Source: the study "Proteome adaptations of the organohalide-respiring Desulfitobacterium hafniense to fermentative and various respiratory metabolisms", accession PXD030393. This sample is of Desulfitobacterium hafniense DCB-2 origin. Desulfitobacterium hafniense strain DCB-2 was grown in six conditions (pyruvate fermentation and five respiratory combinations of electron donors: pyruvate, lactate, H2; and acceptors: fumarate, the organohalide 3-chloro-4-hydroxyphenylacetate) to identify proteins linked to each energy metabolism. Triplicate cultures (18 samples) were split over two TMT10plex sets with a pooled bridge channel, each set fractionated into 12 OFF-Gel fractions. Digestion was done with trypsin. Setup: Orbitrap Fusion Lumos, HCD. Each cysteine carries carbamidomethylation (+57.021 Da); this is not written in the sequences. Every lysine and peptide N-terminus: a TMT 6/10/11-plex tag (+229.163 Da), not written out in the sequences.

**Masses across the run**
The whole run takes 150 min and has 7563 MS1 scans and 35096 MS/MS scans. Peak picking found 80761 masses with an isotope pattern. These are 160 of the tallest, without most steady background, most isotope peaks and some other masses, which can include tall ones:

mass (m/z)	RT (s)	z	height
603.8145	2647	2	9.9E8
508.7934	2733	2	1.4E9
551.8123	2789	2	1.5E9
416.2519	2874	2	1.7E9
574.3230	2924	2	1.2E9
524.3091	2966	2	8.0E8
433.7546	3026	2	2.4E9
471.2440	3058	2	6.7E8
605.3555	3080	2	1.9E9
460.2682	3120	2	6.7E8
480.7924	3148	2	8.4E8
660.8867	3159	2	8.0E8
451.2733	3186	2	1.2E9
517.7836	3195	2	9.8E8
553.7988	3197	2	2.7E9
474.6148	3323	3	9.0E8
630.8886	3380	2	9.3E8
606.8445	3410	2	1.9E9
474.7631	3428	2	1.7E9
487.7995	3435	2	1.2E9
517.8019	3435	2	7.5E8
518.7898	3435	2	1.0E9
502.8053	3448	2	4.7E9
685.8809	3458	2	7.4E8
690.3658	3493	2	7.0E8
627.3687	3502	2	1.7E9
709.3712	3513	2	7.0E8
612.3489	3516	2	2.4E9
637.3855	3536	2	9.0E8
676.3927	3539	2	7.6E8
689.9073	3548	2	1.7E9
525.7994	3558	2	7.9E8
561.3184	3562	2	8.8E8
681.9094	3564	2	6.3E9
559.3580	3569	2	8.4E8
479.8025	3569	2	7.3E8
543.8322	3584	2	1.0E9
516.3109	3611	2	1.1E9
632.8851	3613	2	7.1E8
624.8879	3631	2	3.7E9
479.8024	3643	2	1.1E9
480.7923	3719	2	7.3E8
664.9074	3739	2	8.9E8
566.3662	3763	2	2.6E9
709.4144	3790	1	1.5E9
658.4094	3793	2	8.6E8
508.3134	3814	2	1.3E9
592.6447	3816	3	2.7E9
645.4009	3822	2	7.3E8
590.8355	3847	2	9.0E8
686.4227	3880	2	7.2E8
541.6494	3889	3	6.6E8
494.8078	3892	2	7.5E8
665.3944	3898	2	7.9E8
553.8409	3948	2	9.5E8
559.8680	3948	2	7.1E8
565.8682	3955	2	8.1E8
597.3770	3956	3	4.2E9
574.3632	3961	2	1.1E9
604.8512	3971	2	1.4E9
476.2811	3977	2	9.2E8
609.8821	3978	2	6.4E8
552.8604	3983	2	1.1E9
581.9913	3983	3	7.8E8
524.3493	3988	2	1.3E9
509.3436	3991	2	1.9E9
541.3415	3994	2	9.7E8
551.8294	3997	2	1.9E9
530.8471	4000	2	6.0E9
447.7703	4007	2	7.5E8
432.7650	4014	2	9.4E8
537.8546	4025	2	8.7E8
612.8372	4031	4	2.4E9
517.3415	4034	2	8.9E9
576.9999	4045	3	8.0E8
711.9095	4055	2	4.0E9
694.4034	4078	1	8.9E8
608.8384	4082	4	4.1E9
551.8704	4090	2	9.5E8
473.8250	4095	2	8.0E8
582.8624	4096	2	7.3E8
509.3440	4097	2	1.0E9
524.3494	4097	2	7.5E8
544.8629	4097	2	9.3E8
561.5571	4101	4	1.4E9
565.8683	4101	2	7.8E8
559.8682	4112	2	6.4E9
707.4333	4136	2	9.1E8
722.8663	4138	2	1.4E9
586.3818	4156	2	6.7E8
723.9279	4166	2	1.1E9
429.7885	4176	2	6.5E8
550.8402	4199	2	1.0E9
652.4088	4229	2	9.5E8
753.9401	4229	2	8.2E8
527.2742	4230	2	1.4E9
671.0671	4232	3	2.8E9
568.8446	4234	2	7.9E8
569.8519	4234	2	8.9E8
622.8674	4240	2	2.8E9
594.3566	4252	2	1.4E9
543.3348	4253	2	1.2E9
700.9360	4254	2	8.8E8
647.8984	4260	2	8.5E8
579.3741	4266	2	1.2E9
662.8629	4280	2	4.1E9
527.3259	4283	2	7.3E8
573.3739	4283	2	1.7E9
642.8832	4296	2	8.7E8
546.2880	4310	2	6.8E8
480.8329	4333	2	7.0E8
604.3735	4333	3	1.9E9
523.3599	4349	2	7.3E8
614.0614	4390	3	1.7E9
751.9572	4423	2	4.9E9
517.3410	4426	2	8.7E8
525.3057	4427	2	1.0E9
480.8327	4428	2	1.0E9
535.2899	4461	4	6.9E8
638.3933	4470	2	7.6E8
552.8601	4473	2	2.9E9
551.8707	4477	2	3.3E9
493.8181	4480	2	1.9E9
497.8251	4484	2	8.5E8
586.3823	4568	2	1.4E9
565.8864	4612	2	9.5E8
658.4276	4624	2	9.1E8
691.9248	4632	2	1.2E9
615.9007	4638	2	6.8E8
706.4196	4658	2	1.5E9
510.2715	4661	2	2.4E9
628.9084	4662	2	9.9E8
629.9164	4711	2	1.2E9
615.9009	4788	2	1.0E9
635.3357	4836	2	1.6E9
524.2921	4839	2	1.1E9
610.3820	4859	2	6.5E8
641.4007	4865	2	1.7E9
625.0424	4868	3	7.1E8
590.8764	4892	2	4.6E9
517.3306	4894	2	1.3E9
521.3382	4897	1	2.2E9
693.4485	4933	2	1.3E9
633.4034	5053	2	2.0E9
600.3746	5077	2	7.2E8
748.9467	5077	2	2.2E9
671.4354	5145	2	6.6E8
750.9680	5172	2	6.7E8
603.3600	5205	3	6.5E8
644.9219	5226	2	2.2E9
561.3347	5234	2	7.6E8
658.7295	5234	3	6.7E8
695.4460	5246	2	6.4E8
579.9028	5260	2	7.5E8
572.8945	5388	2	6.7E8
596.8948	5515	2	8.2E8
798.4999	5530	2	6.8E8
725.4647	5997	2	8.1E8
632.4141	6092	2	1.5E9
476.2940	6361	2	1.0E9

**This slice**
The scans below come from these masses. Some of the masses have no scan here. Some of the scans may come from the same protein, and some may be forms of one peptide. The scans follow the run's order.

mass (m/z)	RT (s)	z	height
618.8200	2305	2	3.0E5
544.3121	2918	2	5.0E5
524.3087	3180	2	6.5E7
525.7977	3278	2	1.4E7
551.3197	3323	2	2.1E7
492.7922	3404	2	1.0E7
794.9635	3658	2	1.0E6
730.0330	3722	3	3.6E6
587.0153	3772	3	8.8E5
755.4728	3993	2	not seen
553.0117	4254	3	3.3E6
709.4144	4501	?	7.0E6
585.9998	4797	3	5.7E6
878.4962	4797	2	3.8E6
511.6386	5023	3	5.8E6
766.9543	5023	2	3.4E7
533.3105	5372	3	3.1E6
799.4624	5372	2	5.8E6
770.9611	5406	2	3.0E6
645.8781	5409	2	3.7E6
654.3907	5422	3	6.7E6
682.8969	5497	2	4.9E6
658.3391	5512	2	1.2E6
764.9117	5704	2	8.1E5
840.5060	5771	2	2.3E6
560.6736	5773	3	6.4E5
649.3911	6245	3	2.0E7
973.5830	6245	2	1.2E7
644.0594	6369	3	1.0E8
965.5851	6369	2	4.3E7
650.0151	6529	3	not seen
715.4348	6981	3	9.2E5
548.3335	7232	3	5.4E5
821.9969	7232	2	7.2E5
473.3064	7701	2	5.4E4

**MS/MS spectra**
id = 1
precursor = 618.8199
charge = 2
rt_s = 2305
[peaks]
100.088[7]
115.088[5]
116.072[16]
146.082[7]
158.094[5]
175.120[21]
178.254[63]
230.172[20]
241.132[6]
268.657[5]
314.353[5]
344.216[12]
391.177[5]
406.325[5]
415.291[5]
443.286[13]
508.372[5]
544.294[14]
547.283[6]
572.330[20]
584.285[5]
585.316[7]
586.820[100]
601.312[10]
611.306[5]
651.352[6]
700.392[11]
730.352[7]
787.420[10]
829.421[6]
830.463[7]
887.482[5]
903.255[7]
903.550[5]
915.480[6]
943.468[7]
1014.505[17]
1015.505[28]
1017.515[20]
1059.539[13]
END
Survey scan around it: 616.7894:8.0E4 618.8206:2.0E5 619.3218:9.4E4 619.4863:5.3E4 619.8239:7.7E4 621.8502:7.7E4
Candidate sequences:
1. NVEQSQM[Oxidation]R, very strong
Peak labels: 175.120 = y1, 344.216 = b1, 443.286 = b2, 572.330 = b3, 700.392 = b4, 787.420 = b5, 915.480 = b6, 158.094 = y1-NH3, 601.312 = y5-CH4SO, 730.352 = y6-CH4SO, 829.421 = y7-CH4SO, 415.291 = a2, 887.482 = a6, 586.820 = prec-CH4SO²⁺, 230.172 = tag ion

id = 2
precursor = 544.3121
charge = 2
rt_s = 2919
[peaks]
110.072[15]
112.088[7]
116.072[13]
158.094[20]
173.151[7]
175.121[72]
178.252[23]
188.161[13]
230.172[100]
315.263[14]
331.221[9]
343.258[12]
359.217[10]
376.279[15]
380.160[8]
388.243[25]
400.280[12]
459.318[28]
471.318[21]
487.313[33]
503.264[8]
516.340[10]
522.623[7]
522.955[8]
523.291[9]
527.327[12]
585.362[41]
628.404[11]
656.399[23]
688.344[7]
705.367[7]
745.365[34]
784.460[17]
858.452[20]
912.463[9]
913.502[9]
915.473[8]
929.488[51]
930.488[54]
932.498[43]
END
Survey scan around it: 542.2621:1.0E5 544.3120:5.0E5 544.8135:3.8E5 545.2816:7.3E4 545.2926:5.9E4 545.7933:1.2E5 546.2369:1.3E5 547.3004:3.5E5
Candidate sequences:
1. LGANAQQ[Deamidated]R, very strong
Peak labels: 175.121 = y1, 503.264 = y4, 688.344 = y6, 745.365 = y7, 343.258 = b1, 400.280 = b2, 471.318 = b3, 585.362 = b4, 656.399 = b5, 784.460 = b6, 913.502 = b7, 158.094 = y1-NH3, 315.263 = a1, 628.404 = a5, 112.088 = imm R-NH3, 230.172 = tag ion

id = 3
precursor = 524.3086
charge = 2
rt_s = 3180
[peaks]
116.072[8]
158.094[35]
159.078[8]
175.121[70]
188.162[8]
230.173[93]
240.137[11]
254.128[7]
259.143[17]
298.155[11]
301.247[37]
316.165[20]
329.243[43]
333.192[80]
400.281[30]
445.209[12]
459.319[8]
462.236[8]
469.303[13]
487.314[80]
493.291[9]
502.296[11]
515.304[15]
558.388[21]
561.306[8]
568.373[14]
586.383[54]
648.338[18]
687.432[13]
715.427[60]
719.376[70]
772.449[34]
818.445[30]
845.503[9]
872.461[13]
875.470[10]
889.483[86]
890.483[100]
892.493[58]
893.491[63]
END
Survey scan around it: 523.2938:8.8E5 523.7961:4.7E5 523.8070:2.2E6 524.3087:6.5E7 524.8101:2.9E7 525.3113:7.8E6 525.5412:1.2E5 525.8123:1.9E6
Candidate sequences: none found

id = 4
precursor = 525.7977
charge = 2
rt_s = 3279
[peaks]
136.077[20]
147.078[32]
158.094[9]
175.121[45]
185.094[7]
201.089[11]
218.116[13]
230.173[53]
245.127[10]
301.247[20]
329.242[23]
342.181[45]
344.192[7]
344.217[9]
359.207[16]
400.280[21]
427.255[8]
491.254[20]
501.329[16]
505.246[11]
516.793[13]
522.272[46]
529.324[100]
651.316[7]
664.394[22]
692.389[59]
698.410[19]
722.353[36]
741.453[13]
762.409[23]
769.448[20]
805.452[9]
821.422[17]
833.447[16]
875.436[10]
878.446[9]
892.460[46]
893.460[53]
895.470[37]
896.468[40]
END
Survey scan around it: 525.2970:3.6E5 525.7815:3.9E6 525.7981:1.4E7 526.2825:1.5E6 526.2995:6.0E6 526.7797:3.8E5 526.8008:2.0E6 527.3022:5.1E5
Candidate sequences:
1. VAEYPSR, very strong
Peak labels: 175.121 = y1, 359.207 = y3, 522.272 = y4, 651.316 = y5, 722.353 = y6, 329.242 = b1, 400.280 = b2, 529.324 = b3, 692.389 = b4, 158.094 = y1-NH3, 245.127 = y2-NH3, 342.181 = y3-NH3, 505.246 = y4-NH3, 301.247 = a1, 501.329 = a3, 664.394 = a4, 516.793 = prec-H2O²⁺, 185.094 = internal PS, 201.089 = internal AE, 136.077 = imm Y, 230.173 = tag ion

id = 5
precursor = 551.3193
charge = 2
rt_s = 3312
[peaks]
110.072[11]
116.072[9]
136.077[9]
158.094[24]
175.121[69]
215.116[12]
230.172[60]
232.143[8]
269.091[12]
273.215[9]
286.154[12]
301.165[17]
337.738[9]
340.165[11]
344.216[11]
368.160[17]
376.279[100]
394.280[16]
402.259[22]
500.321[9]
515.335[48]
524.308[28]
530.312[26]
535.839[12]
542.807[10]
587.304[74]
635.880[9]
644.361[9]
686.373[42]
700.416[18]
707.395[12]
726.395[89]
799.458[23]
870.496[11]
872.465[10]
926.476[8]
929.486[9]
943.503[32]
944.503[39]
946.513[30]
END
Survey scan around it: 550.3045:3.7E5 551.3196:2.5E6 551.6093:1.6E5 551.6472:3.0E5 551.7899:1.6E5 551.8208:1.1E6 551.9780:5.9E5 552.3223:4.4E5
Candidate sequences:
1. NQDVLAGR, very strong
Peak labels: 175.121 = y1, 232.143 = y2, 515.335 = y5, 344.216 = b1, 587.304 = b3, 686.373 = b4, 799.458 = b5, 870.496 = b6, 158.094 = y1-NH3, 215.116 = y2-NH3, 286.154 = y3-NH3, 542.807 = prec-NH3²⁺, 230.172 = tag ion

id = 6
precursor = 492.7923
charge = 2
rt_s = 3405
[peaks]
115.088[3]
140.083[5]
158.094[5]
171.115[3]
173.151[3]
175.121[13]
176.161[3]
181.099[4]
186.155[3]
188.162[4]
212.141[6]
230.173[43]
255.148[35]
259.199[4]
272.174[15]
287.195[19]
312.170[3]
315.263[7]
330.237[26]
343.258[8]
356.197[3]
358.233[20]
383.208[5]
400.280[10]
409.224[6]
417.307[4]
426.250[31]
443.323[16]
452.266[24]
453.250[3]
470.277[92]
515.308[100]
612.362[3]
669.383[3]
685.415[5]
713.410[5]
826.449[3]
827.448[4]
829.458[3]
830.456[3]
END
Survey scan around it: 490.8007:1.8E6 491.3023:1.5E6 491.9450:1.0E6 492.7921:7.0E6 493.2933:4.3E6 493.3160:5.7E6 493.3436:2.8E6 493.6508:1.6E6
Candidate sequences:
1. LGDPTPR, very strong
Peak labels: 175.121 = y1, 272.174 = y2, 470.277 = y4, 343.258 = b1, 400.280 = b2, 515.308 = b3, 612.362 = b4, 713.410 = b5, 158.094 = y1-NH3, 255.148 = y2-NH3, 356.197 = y3-NH3, 452.266 = y4-H2O, 453.250 = y4-NH3, 315.263 = a1, 685.415 = a5, 230.173 = tag ion

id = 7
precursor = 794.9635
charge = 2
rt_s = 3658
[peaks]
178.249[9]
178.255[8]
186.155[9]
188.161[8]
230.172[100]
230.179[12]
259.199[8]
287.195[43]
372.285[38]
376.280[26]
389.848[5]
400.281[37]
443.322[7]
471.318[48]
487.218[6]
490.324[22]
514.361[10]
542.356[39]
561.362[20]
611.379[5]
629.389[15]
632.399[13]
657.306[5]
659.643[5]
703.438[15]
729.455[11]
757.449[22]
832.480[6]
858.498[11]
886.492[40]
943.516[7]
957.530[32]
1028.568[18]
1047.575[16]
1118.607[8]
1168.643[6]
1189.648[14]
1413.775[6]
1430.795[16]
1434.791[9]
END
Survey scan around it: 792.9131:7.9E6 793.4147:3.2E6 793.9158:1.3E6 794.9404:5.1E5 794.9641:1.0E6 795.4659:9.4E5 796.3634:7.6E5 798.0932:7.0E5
Candidate sequences:
1. GIAASQEAAANK, very strong
Peak labels: 376.280 = y1, 490.324 = y2, 561.362 = y3, 632.399 = y4, 703.438 = y5, 832.480 = y6, 1047.575 = y8, 1118.607 = y9, 1189.648 = y10, 287.195 = b1, 400.281 = b2, 471.318 = b3, 542.356 = b4, 629.389 = b5, 757.449 = b6, 886.492 = b7, 957.530 = b8, 1028.568 = b9, 943.516 = y7-NH3, 611.379 = b5-H2O, 259.199 = a1, 372.285 = a2, 443.322 = a3, 514.361 = a4, 729.455 = a6, 858.498 = a7, 230.172 = tag ion

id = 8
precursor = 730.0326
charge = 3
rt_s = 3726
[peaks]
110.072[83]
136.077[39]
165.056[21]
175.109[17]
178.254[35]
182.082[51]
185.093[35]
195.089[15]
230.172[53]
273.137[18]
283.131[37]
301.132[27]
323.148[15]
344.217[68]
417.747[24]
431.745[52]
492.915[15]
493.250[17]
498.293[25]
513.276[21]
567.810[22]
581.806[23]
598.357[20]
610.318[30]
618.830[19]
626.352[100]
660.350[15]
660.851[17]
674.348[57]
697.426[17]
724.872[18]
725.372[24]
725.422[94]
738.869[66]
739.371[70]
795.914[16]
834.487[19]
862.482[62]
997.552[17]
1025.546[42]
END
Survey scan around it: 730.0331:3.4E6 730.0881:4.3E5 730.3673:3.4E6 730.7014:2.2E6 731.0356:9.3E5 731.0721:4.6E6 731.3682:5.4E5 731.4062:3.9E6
Candidate sequences:
1. NPGQVHYHGQELNTTTY, very strong
Peak labels: 182.082 = y1, 283.131 = y2, 344.217 = b1, 498.293 = b3, 626.352 = b4, 725.422 = b5, 862.482 = b6, 431.745 = b6²⁺, 1025.546 = b7, 513.276 = b7²⁺, 581.806 = b8²⁺, 610.318 = b9²⁺, 674.348 = b10²⁺, 738.869 = b11²⁺, 598.357 = a4, 697.426 = a5, 834.487 = a6, 997.552 = a7, 195.089 = internal HG, 273.137 = internal HY-CO, 301.132 = internal HY, 323.148 = internal HGQ, 110.072 = imm H, 136.077 = imm Y, 230.172 = tag ion, 739.371 = b11²⁺ 13C

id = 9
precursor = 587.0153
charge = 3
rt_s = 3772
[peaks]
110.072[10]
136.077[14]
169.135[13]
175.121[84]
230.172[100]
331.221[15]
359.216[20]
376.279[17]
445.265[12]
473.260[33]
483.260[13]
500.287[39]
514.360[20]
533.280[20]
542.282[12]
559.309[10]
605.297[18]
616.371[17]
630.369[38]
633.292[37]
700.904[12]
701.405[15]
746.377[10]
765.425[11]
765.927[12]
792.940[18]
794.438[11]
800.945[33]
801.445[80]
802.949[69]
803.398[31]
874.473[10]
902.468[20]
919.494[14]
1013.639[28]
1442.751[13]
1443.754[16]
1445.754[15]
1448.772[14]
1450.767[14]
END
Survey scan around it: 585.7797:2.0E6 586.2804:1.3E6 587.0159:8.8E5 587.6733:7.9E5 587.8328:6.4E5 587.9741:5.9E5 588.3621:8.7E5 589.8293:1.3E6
Candidate sequences:
1. ENCIGVKPVER, strong
Peak labels: 175.121 = y1, 500.287 = y4, 1013.639 = y7, 700.904 = y10²⁺, 359.216 = b1, 473.260 = b2, 633.292 = b3, 746.377 = b4, 803.398 = b5, 902.468 = b6, 630.369 = b7²⁺, 483.260 = y4-NH3, 331.221 = a1, 445.265 = a2, 605.297 = a3, 874.473 = a6, 514.360 = internal GVK, 230.172 = tag ion, 701.405 = y10²⁺ 13C

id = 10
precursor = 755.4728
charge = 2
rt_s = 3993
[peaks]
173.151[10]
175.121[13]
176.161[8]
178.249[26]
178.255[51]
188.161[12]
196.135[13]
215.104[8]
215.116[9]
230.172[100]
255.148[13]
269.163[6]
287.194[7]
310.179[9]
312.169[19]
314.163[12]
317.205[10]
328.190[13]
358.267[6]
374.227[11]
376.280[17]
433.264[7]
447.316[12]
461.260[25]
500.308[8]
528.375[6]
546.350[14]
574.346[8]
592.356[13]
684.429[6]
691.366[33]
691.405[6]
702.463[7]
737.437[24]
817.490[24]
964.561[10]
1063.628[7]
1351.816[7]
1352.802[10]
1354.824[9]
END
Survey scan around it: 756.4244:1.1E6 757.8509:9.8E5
Candidate sequences:
1. KDDFVAK, strong
Peak labels: 376.280 = y1, 447.316 = y2, 702.463 = b2, 817.490 = b3, 964.561 = b4, 1063.628 = b5, 358.267 = y1-H2O, 528.375 = y3-H2O, 230.172 = tag ion

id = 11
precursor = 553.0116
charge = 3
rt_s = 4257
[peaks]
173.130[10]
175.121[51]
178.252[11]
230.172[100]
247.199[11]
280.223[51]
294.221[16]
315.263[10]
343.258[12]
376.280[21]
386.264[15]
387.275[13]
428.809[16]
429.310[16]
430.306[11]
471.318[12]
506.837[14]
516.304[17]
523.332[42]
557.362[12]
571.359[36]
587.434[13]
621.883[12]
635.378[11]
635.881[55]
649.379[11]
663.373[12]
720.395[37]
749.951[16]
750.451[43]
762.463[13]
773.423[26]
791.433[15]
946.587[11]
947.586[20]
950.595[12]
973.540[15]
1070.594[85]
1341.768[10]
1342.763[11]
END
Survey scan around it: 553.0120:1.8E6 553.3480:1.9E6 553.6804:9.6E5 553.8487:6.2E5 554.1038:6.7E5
Candidate sequences:
1. KPSIGAQ[Deamidated]EIVR, very strong
Peak labels: 175.121 = y1, 387.275 = y3, 773.423 = y7, 973.540 = y9, 1070.594 = y10, 587.434 = b1, 294.221 = b1²⁺, 386.264 = b3²⁺, 471.318 = b5²⁺, 506.837 = b6²⁺, 571.359 = b7²⁺, 635.881 = b8²⁺, 230.172 = tag ion

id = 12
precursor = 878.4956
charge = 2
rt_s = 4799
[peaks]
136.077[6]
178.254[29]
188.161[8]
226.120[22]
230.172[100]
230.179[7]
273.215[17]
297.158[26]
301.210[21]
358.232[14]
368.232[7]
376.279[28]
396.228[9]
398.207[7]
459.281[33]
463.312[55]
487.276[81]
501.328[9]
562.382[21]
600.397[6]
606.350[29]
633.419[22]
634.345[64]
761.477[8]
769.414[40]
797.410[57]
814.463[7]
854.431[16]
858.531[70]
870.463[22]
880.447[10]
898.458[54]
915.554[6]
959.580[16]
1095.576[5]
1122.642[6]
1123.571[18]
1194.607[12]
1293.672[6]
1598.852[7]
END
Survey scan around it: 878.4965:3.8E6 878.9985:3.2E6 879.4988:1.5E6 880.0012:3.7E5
Candidate sequences:
1. AGEFYTPQAVSK, very strong
Peak labels: 376.279 = y1, 463.312 = y2, 562.382 = y3, 633.419 = y4, 761.477 = y5, 858.531 = y6, 959.580 = y7, 1122.642 = y8, 301.210 = b1, 358.232 = b2, 487.276 = b3, 634.345 = b4, 797.410 = b5, 898.458 = b6, 1123.571 = b8, 1194.607 = b9, 1293.672 = b10, 880.447 = b6-H2O, 273.215 = a1, 459.281 = a3, 606.350 = a4, 769.414 = a5, 870.463 = a6, 1095.576 = a8, 226.120 = internal PQ, 297.158 = internal PQA, 396.228 = internal PQAV, 398.207 = internal TPQA, 136.077 = imm Y, 230.172 = tag ion

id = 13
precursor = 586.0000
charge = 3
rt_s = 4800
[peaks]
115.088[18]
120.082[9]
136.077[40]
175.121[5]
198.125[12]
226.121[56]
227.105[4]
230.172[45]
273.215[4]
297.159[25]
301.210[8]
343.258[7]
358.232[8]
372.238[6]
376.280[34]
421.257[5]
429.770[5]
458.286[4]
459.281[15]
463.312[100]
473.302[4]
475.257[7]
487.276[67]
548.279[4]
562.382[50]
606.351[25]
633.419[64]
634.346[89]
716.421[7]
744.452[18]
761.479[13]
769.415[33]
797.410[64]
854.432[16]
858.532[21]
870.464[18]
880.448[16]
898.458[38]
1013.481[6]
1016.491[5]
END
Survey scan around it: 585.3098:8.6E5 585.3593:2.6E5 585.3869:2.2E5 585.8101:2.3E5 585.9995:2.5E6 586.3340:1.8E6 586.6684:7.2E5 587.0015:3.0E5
Same neutral mass as scan 12, in a different charge state and at about the same time. The peaks in common include that scan's b5, b6, y1, y2, y3, y4, y5 and y6.
Candidate sequences:
1. AGEFYTPQAVSK, very strong
Peak labels: 376.280 = y1, 463.312 = y2, 562.382 = y3, 633.419 = y4, 761.479 = y5, 858.532 = y6, 429.770 = y6²⁺, 301.210 = b1, 358.232 = b2, 487.276 = b3, 634.346 = b4, 797.410 = b5, 898.458 = b6, 744.452 = y5-NH3, 372.238 = y5-H2O²⁺, 421.257 = y6-NH3²⁺, 880.448 = b6-H2O, 273.215 = a1, 459.281 = a3, 606.351 = a4, 769.415 = a5, 870.464 = a6, 198.125 = internal PQ-CO, 226.121 = internal PQ, 297.159 = internal PQA, 120.082 = imm F, 136.077 = imm Y, 230.172 = tag ion

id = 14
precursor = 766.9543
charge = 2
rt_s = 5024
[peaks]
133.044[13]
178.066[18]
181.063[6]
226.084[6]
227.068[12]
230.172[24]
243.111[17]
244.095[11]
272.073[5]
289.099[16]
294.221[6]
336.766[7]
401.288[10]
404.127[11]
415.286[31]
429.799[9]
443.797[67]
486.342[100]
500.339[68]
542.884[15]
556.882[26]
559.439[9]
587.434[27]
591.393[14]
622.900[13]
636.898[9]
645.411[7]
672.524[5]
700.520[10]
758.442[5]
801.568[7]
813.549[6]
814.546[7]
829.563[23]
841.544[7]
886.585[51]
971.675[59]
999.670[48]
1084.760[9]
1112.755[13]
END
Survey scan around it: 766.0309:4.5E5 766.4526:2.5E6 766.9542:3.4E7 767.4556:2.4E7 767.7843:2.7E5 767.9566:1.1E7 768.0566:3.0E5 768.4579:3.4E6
Candidate sequences:
1. KLEGLICQN, very strong
Peak labels: 587.434 = b1, 700.520 = b2, 829.563 = b3, 886.585 = b4, 443.797 = b4²⁺, 999.670 = b5, 500.339 = b5²⁺, 1112.755 = b6, 556.882 = b6²⁺, 636.898 = b7²⁺, 243.111 = y2-H2O, 244.095 = y2-NH3, 404.127 = y3-NH3, 559.439 = a1, 672.524 = a2, 801.568 = a3, 971.675 = a5, 1084.760 = a6, 758.442 = prec-NH3²⁺, 289.099 = internal CQ, 133.044 = imm C(cam), 230.172 = tag ion

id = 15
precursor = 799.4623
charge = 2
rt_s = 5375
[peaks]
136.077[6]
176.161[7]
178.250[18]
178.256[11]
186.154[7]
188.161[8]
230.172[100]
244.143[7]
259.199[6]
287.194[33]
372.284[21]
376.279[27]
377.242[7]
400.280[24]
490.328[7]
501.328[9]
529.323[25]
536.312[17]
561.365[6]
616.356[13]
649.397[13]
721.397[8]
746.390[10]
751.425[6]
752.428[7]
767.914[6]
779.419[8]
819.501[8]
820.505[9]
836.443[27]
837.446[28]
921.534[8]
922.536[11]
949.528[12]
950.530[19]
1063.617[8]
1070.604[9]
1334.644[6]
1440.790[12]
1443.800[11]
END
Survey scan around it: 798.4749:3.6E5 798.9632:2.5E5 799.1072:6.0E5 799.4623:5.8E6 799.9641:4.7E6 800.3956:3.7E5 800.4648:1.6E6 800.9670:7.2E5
Candidate sequences:
1. GLESYGIICK, very strong
Peak labels: 376.279 = y1, 536.312 = y2, 649.397 = y3, 819.501 = y5, 287.194 = b1, 400.280 = b2, 529.323 = b3, 616.356 = b4, 779.419 = b5, 836.443 = b6, 949.528 = b7, 259.199 = a1, 372.284 = a2, 501.328 = a3, 751.425 = a5, 921.534 = a7, 136.077 = imm Y, 230.172 = tag ion, 837.446 = b6 13C

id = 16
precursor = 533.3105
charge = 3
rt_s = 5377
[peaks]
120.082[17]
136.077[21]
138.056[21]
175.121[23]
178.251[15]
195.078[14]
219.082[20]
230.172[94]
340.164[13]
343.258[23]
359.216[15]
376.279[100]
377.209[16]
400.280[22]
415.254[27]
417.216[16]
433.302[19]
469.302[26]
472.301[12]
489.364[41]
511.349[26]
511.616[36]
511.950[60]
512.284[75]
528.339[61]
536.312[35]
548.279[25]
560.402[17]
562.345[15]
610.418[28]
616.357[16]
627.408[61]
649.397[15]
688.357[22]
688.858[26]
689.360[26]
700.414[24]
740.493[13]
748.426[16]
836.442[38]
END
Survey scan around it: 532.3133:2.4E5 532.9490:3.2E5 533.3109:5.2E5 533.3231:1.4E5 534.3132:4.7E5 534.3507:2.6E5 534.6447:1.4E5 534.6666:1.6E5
The same neutral mass as scan 15, in a different charge state and at about the same time. Shared peaks include that scan's b2, b4, b6, y1, y2 and y3.
Candidate sequences:
1. GLESYGIICK, very strong
Peak labels: 376.279 = y1, 536.312 = y2, 649.397 = y3, 400.280 = b2, 616.357 = b4, 836.442 = b6, 136.077 = imm Y, 230.172 = tag ion

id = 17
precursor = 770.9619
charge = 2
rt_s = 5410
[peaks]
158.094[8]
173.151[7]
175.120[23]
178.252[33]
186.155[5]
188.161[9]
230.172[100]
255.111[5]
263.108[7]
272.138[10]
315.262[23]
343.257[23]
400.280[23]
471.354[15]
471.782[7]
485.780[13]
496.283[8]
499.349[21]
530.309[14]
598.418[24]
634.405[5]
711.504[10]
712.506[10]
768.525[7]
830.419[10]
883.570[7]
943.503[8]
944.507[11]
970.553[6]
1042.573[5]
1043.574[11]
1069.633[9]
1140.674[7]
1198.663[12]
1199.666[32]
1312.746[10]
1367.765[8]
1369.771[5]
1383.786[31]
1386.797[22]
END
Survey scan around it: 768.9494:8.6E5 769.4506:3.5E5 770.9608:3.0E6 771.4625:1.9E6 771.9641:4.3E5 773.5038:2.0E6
Candidate sequences:
1. IGVVLGNEGALNR, weak
2. LGVVLGNEGALNR, weak
Peak labels for the first candidate: 175.120 = y1, 530.309 = y5, 830.419 = y8, 943.503 = y9, 1042.573 = y10, 1198.663 = y12, 343.257 = b1, 400.280 = b2, 499.349 = b3, 598.418 = b4, 711.504 = b5, 768.525 = b6, 158.094 = y1-NH3, 272.138 = y2-NH3, 315.262 = a1, 471.354 = a3, 230.172 = tag ion

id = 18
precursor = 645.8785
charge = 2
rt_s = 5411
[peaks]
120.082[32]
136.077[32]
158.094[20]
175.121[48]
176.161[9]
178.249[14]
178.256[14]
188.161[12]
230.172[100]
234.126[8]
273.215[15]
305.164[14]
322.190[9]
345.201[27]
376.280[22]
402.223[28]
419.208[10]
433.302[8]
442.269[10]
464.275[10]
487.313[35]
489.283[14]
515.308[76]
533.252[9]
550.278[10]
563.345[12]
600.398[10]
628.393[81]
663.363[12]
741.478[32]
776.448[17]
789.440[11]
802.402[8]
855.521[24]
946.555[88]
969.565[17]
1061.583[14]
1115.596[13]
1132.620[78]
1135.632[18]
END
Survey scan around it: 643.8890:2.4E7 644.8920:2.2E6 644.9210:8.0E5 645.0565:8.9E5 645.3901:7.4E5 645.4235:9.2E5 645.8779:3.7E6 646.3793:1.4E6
Candidate sequences:
1. DGILLNNFR, very strong
Peak labels: 175.121 = y1, 322.190 = y2, 550.278 = y4, 663.363 = y5, 776.448 = y6, 946.555 = y8, 345.201 = b1, 402.223 = b2, 515.308 = b3, 628.393 = b4, 741.478 = b5, 855.521 = b6, 969.565 = b7, 158.094 = y1-NH3, 305.164 = y2-NH3, 419.208 = y3-NH3, 533.252 = y4-NH3, 487.313 = a3, 600.398 = a4, 120.082 = imm F, 230.172 = tag ion

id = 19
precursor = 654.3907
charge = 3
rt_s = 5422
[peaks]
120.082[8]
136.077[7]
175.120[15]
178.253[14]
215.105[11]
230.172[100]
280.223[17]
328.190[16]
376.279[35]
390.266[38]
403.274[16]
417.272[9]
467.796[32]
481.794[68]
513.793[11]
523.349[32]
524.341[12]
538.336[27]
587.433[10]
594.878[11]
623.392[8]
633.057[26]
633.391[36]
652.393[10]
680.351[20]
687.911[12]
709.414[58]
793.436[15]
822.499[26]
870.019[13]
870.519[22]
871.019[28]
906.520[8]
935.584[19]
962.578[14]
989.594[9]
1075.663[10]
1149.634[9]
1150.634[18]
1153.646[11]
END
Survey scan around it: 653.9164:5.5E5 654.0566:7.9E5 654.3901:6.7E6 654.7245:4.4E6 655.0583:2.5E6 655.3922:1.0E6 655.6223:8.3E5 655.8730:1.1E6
Candidate sequences:
1. KM[Oxidation]YELLGEFK, very strong
Peak labels: 376.279 = y1, 523.349 = y2, 652.393 = y3, 709.414 = y4, 822.499 = y5, 935.584 = y6, 587.433 = b1, 513.793 = b4²⁺, 962.578 = b4-CH4SO, 1075.663 = b5-CH4SO, 633.057 = prec-CH4SO³⁺, 120.082 = imm F, 136.077 = imm Y, 230.172 = tag ion, 633.391 = prec-CH4SO³⁺ 13C

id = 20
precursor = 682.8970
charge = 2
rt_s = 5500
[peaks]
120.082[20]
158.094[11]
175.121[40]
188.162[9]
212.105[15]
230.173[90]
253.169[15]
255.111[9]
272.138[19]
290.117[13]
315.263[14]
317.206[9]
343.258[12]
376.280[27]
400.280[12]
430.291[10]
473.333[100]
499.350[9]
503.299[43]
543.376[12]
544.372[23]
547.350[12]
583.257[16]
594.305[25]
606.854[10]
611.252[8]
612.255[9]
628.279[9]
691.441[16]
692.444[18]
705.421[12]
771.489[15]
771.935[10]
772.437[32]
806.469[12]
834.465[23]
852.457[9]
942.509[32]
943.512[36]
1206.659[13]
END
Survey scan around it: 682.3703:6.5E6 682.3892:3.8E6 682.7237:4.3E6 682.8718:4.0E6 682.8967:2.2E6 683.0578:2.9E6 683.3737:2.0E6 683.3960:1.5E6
Candidate sequences:
1. SLILDTGFNR, very strong
Peak labels: 175.121 = y1, 594.305 = y5, 317.206 = b1, 430.291 = b2, 543.376 = b3, 771.489 = b5, 158.094 = y1-NH3, 272.138 = y2-NH3, 120.082 = imm F, 230.173 = tag ion

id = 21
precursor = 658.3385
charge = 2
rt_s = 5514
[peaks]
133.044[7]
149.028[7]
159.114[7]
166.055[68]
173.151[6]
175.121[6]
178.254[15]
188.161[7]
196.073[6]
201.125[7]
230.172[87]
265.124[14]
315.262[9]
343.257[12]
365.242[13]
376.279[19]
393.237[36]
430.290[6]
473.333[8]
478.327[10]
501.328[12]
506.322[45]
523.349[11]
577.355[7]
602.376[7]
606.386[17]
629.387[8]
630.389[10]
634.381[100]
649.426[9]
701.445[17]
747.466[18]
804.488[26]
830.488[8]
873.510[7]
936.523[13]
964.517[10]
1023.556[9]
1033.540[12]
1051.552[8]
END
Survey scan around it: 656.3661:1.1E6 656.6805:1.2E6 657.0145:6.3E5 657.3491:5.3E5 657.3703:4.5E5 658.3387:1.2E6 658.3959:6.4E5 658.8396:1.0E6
Candidate sequences:
1. YLQIGCSVM[Oxidation], very strong
Peak labels: 166.055 = y1, 265.124 = y2, 393.237 = b1, 506.322 = b2, 634.381 = b3, 747.466 = b4, 804.488 = b5, 964.517 = b6, 1051.552 = b7, 201.125 = y2-CH4SO, 1033.540 = b7-H2O, 365.242 = a1, 478.327 = a2, 606.386 = a3, 936.523 = a6, 1023.556 = a7, 133.044 = imm C(cam), 230.172 = tag ion

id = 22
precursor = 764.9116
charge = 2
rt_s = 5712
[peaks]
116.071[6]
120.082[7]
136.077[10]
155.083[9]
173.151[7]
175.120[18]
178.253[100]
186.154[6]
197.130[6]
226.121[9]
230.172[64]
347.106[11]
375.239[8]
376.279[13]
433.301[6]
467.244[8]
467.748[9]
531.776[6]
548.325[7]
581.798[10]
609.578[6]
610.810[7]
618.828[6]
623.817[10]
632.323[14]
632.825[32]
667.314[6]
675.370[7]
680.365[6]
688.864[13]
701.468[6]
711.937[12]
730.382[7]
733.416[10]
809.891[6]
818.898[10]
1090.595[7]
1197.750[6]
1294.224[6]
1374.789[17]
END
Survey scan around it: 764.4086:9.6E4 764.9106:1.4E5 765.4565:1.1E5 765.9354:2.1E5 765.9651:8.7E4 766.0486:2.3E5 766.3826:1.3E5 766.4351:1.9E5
Candidate sequences: unknown

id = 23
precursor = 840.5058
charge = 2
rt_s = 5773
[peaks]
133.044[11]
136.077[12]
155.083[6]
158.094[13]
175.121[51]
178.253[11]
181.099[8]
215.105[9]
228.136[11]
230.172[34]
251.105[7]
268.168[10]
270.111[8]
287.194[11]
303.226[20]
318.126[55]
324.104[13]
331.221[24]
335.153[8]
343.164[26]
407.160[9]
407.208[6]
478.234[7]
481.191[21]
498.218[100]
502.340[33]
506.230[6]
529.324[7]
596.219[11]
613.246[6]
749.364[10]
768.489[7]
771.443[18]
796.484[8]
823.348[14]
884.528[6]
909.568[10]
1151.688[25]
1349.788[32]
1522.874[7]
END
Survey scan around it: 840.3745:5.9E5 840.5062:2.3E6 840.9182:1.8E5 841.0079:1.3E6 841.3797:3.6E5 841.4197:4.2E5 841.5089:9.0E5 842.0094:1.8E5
Candidate sequences:
1. TPTPGILPGDTLIR, strong
Peak labels: 175.121 = y1, 502.340 = y4, 771.443 = y7, 884.528 = y8, 1151.688 = y11, 1349.788 = y13, 331.221 = b1, 529.324 = b3, 796.484 = b6, 909.568 = b7, 158.094 = y1-NH3, 303.226 = a1, 768.489 = a6, 268.168 = internal PGI, 270.111 = internal PGD, 230.172 = tag ion

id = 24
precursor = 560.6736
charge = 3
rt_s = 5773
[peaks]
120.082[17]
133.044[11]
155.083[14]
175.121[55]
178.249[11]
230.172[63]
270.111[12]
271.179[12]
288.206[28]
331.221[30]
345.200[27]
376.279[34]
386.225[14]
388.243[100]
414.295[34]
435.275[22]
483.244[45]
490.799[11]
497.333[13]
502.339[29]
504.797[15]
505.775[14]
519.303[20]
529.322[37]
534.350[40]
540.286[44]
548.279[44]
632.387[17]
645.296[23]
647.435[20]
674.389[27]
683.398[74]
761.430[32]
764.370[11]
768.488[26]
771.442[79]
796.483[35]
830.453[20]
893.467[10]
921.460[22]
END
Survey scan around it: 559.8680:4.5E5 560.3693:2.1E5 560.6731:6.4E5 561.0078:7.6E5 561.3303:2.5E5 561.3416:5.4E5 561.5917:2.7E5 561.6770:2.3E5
The same neutral mass as scan 23, at another charge and at about the same time. Recurring here: that scan's b1, b3, b6, y1, y4 and y7.
Candidate sequences:
1. TPTPGILPGDTLIR, very strong
Peak labels: 175.121 = y1, 288.206 = y2, 502.339 = y4, 674.389 = y6, 771.442 = y7, 386.225 = y7²⁺, 331.221 = b1, 529.322 = b3, 683.398 = b5, 796.483 = b6, 271.179 = y2-NH3, 490.799 = y9-NH3²⁺, 519.303 = y10-NH3²⁺, 768.488 = a6, 270.111 = internal PGD, 230.172 = tag ion

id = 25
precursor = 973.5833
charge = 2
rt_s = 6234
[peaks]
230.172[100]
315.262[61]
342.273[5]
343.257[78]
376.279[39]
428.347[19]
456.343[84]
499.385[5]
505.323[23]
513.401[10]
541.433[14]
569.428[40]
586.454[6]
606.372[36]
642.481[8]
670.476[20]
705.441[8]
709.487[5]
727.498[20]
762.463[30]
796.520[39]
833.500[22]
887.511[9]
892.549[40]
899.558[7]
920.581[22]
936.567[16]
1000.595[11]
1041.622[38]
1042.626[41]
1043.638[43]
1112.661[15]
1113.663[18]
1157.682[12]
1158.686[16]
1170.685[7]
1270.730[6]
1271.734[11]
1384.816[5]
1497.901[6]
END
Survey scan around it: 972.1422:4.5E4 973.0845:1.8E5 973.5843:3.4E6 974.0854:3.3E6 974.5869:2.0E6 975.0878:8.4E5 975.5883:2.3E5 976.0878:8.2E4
Candidate sequences:
1. ILITGCP[Oxidation]LAGVTEK, moderate
Peak labels: 376.279 = y1, 505.323 = y2, 606.372 = y3, 705.441 = y4, 762.463 = y5, 833.500 = y6, 343.257 = b1, 456.343 = b2, 569.428 = b3, 670.476 = b4, 727.498 = b5, 1113.663 = b8, 1041.622 = y8-H2O, 709.487 = b5-H2O, 315.262 = a1, 428.347 = a2, 541.433 = a3, 642.481 = a4, 230.172 = tag ion, 1042.626 = y8-H2O 13C, 1043.638 = y8-H2O 13C2

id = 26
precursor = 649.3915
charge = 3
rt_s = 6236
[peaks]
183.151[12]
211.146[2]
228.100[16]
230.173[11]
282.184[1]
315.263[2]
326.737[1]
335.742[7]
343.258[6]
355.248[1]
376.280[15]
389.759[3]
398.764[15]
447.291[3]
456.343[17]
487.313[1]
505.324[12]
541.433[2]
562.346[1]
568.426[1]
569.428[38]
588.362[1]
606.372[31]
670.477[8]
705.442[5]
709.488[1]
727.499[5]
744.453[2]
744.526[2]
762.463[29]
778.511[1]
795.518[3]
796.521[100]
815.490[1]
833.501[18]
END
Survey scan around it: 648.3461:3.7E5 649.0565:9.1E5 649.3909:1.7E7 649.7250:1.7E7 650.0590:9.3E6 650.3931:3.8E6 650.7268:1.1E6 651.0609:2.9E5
Candidate sequences:
1. ILITGCP[Oxidation]LAGVTEK, moderate
Peak labels: 376.280 = y1, 505.324 = y2, 606.372 = y3, 705.442 = y4, 762.463 = y5, 833.501 = y6, 343.258 = b1, 456.343 = b2, 569.428 = b3, 670.477 = b4, 727.499 = b5, 487.313 = y2-H2O, 588.362 = y3-H2O, 744.453 = y5-H2O, 815.490 = y6-H2O, 709.488 = b5-H2O, 315.263 = a1, 541.433 = a3, 230.173 = tag ion

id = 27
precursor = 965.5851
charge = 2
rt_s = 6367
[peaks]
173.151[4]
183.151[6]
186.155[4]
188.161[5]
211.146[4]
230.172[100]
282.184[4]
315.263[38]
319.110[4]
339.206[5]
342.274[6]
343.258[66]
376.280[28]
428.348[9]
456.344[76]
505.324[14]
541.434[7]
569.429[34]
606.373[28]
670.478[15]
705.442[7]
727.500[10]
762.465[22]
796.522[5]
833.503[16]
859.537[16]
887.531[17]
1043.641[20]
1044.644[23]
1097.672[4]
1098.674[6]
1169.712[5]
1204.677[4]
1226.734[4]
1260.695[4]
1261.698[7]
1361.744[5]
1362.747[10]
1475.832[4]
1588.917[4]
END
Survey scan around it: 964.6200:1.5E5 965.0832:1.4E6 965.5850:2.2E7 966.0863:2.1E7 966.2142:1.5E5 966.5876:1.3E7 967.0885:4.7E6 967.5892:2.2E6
Candidate sequences:
1. ILITGCPLAGVTEK, very strong
Peak labels: 376.280 = y1, 505.324 = y2, 606.373 = y3, 705.442 = y4, 762.465 = y5, 833.503 = y6, 1043.641 = y8, 1260.695 = y10, 1361.744 = y11, 343.258 = b1, 456.344 = b2, 569.429 = b3, 670.478 = b4, 727.500 = b5, 887.531 = b6, 1097.672 = b8, 315.263 = a1, 428.348 = a2, 541.434 = a3, 859.537 = a6, 183.151 = internal PL-CO, 211.146 = internal PL, 282.184 = internal PLA, 319.110 = internal TGC, 339.206 = internal PLAG, 230.172 = tag ion, 1044.644 = y8 13C, 1098.674 = b8 13C

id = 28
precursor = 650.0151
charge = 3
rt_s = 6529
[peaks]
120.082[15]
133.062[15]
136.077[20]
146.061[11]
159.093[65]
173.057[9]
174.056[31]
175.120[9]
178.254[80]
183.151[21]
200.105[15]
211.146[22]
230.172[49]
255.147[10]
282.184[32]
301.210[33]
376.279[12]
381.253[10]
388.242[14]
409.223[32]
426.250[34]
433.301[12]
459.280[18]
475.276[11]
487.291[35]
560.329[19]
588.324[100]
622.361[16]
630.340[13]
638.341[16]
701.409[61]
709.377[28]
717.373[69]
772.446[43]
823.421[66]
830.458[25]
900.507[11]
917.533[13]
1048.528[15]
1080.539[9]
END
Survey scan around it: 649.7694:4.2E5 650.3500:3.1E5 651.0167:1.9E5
Candidate sequences:
1. GTAELAQW[Dioxidation]ISGFPGPR, strong
Peak labels: 175.120 = y1, 426.250 = y4, 630.340 = y6, 717.373 = y7, 830.458 = y8, 1048.528 = y9, 388.242 = b2, 459.280 = b3, 588.324 = b4, 701.409 = b5, 772.446 = b6, 900.507 = b7, 255.147 = y2-NH3, 409.223 = y4-NH3, 560.329 = a4, 200.105 = internal AQ, 120.082 = imm F, 159.093 = imm W, 230.172 = tag ion

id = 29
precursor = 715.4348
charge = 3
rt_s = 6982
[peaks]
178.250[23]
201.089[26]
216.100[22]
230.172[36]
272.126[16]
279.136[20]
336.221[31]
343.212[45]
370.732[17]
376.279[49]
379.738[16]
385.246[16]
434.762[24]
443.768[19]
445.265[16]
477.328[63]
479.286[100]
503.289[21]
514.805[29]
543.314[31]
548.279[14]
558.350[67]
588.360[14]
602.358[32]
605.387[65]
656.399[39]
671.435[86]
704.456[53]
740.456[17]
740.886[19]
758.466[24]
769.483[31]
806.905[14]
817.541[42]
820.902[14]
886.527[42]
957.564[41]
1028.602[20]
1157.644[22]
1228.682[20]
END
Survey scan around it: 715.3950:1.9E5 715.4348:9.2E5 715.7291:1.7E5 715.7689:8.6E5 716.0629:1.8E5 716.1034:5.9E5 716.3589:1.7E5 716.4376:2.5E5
Candidate sequences:
1. QSLLSQAAEAVLVQTK, very strong
Peak labels: 376.279 = y1, 477.328 = y2, 605.387 = y3, 704.456 = y4, 817.541 = y5, 445.265 = b2, 558.350 = b3, 671.435 = b4, 758.466 = b5, 886.527 = b6, 957.564 = b7, 1028.602 = b8, 1157.644 = b9, 1228.682 = b10, 588.360 = y3-NH3, 740.456 = b5-H2O, 201.089 = internal AE, 216.100 = internal SQ, 272.126 = internal AAE, 230.172 = tag ion

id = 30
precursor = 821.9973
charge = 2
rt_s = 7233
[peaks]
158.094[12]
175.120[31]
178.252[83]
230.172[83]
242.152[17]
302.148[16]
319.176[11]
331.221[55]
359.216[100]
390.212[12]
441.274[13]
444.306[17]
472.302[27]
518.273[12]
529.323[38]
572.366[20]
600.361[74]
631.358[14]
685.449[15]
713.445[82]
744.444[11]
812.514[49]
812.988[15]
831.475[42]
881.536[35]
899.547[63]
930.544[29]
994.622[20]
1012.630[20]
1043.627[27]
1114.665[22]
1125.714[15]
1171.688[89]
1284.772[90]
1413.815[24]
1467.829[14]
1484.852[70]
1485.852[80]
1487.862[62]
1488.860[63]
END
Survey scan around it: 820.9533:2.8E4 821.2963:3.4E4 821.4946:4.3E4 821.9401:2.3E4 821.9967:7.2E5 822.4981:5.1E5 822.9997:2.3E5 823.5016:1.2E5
Candidate sequences:
1. ELGALVSLLQASGR, very strong
Peak labels: 175.120 = y1, 319.176 = y3, 390.212 = y4, 518.273 = y5, 631.358 = y6, 744.444 = y7, 831.475 = y8, 930.544 = y9, 1043.627 = y10, 1114.665 = y11, 1171.688 = y12, 1284.772 = y13, 359.216 = b1, 472.302 = b2, 529.323 = b3, 600.361 = b4, 713.445 = b5, 812.514 = b6, 899.547 = b7, 1012.630 = b8, 1125.714 = b9, 158.094 = y1-NH3, 302.148 = y3-NH3, 881.536 = b7-H2O, 994.622 = b8-H2O, 331.221 = a1, 444.306 = a2, 572.366 = a4, 685.449 = a5, 812.988 = prec-H2O²⁺, 242.152 = internal LQ, 230.172 = tag ion

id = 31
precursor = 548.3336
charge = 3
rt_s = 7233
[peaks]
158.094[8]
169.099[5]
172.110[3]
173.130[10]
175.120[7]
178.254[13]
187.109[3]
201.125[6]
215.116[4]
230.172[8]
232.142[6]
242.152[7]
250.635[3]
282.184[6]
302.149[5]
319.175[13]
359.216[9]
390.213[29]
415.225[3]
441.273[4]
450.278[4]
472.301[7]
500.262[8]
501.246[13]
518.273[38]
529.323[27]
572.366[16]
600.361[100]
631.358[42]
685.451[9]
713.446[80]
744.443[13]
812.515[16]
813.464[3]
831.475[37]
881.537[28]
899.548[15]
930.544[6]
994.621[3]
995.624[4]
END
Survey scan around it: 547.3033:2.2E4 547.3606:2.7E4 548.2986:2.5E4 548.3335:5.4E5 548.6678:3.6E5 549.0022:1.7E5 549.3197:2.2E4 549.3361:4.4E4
Same neutral mass as scan 30, in a different charge state and at about the same time. Shared peaks include scan 30's y1, y3, y4, y5, y6, y7, y8 and y9.
Candidate sequences:
1. ELGALVSLLQASGR, very strong
Peak labels: 175.120 = y1, 232.142 = y2, 319.175 = y3, 390.213 = y4, 518.273 = y5, 631.358 = y6, 744.443 = y7, 831.475 = y8, 930.544 = y9, 359.216 = b1, 472.301 = b2, 529.323 = b3, 600.361 = b4, 713.446 = b5, 812.515 = b6, 899.548 = b7, 158.094 = y1-NH3, 215.116 = y2-NH3, 302.149 = y3-NH3, 500.262 = y5-H2O, 501.246 = y5-NH3, 250.635 = y5-H2O²⁺, 813.464 = y8-H2O, 881.537 = b7-H2O, 994.621 = b8-H2O, 572.366 = a4, 685.451 = a5, 169.099 = internal VS-H2O, 173.130 = internal SL-CO, 187.109 = internal VS, 201.125 = internal SL, 242.152 = internal LQ, 230.172 = tag ion, 995.624 = b8-H2O 13C

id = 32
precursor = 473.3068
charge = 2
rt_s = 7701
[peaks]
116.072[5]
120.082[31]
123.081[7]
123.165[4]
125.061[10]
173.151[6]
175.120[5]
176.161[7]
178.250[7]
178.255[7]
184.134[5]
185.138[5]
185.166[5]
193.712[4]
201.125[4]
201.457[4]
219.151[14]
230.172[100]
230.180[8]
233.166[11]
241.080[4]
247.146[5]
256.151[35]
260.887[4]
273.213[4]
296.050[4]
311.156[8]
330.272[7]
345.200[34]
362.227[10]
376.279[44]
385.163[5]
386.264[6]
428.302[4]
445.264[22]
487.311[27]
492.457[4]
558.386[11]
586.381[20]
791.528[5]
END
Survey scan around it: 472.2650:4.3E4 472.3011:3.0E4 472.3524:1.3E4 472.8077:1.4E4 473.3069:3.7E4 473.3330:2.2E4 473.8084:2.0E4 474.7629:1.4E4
Candidate sequences: none found

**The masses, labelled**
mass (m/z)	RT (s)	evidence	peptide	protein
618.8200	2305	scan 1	NVEQSQM[Oxidation]R	site-specific DNA-methyltransferase (adenine-specific) (B8FSH9)
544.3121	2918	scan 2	LGANAQQ[Deamidated]R	site-specific DNA-methyltransferase (adenine-specific) (B8FSH9)
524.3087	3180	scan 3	unlabelled	-
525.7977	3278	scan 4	VAEYPSR	site-specific DNA-methyltransferase (adenine-specific) (B8FSH9)
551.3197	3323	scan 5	NQDVLAGR	CRISPR-associated HD domain protein (B8FSK9)
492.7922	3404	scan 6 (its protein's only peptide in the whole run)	LGDPTPR	Peptidase M50 (B8FPL3) (rests on one peptide)
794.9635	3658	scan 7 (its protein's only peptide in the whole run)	GIAASQEAAANK	Carbamoyl-phosphate synthase, large subunit (B8G1P6) (rests on one peptide)
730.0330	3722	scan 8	NPGQVHYHGQELNTTTY	site-specific DNA-methyltransferase (adenine-specific) (B8FSH9)
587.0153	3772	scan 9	ENCIGVKPVER	2-hydroxyglutaryl-CoA dehydratase D-component (B8FSD9)
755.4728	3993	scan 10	KDDFVAK	Metal-binding protein (B8FWS8)
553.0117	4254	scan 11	KPSIGAQ[Deamidated]EIVR	Phosphate transport regulator (B8FVG2)
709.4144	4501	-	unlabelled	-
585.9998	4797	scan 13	AGEFYTPQAVSK	site-specific DNA-methyltransferase (adenine-specific) (B8FSH9)
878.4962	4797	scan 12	AGEFYTPQAVSK	site-specific DNA-methyltransferase (adenine-specific) (B8FSH9)
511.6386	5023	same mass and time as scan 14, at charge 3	KLEGLICQN	Phosphate transport regulator (B8FVG2)
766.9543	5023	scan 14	KLEGLICQN	Phosphate transport regulator (B8FVG2)
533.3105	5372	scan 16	GLESYGIICK	Metal-binding protein (B8FWS8)
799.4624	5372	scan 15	GLESYGIICK	Metal-binding protein (B8FWS8)
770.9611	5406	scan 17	IGVVLGNEGALNR (I or L uncertain)	TIGR01777 family protein (B8G1A3)
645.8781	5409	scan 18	DGILLNNFR	Beta-lactamase domain protein (B8FZL7)
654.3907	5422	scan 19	KM[Oxidation]YELLGEFK	2-hydroxyglutaryl-CoA dehydratase D-component (B8FSD9)
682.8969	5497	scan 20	SLILDTGFNR	Beta-lactamase domain protein (B8FZL7)
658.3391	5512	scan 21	YLQIGCSVM[Oxidation]	2-hydroxyglutaryl-CoA dehydratase D-component (B8FSD9)
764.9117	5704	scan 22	unlabelled	-
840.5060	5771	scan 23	TPTPGILPGDTLIR	Flagellin (B8FTT3)
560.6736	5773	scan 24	TPTPGILPGDTLIR	Flagellin (B8FTT3)
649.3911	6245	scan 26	ILITGCP[Oxidation]LAGVTEK (uncertain)	2-hydroxyglutaryl-CoA dehydratase D-component (B8FSD9), if the peptide is right
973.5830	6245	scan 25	ILITGCP[Oxidation]LAGVTEK (uncertain)	2-hydroxyglutaryl-CoA dehydratase D-component (B8FSD9), if the peptide is right
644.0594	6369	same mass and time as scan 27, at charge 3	ILITGCPLAGVTEK	2-hydroxyglutaryl-CoA dehydratase D-component (B8FSD9)
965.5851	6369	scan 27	ILITGCPLAGVTEK	2-hydroxyglutaryl-CoA dehydratase D-component (B8FSD9)
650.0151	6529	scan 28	GTAELAQW[Dioxidation]ISGFPGPR	CRISPR-associated HD domain protein (B8FSK9)
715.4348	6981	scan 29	QSLLSQAAEAVLVQTK	Flagellin (B8FTT3)
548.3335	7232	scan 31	ELGALVSLLQASGR	CRISPR-associated HD domain protein (B8FSK9)
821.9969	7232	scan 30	ELGALVSLLQASGR	CRISPR-associated HD domain protein (B8FSK9)
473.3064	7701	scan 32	unlabelled	-

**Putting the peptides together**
- Scans 1, 2, 4, 8, 12 and 13: 5 peptides of site-specific DNA-methyltransferase (adenine-specific) (Dhaf_3954, B8FSH9). These scans cover residues 53-59, 140-147, 190-201, 239-255 and 266-273 of its 525 residues.
- Scans 5, 28, 30 and 31: 3 peptides of CRISPR-associated HD domain protein (Dhaf_2186, B8FSK9). These scans cover residues 66-73, 451-466 and 545-558 of its 729 residues.
- Scans 9, 19, 21 and 27: 4 peptides of 2-hydroxyglutaryl-CoA dehydratase D-component (Dhaf_3912, B8FSD9). These scans cover residues 112-121, 243-256, 272-282 and 298-306 of its 384 residues. Scans 25 and 26 may belong here too.
- Scans 10, 15 and 16: 2 peptides of Metal-binding protein (Dhaf_4575, B8FWS8). These scans cover residues 48-54 and 111-120 of its 218 residues.
- Scans 11 and 14: 2 peptides of Phosphate transport regulator (Dhaf_4359, B8FVG2). These scans cover residues 28-36 and 105-115 of its 208 residues.
- Scans 18 and 20: 2 peptides of Beta-lactamase domain protein (Dhaf_1031, B8FZL7). These scans cover residues 35-44 and 96-104 of its 323 residues.
- Scans 23, 24 and 29: 2 peptides of Flagellin (Dhaf_4167, B8FTT3). These scans cover residues 146-159 and 958-973 of its 984 residues.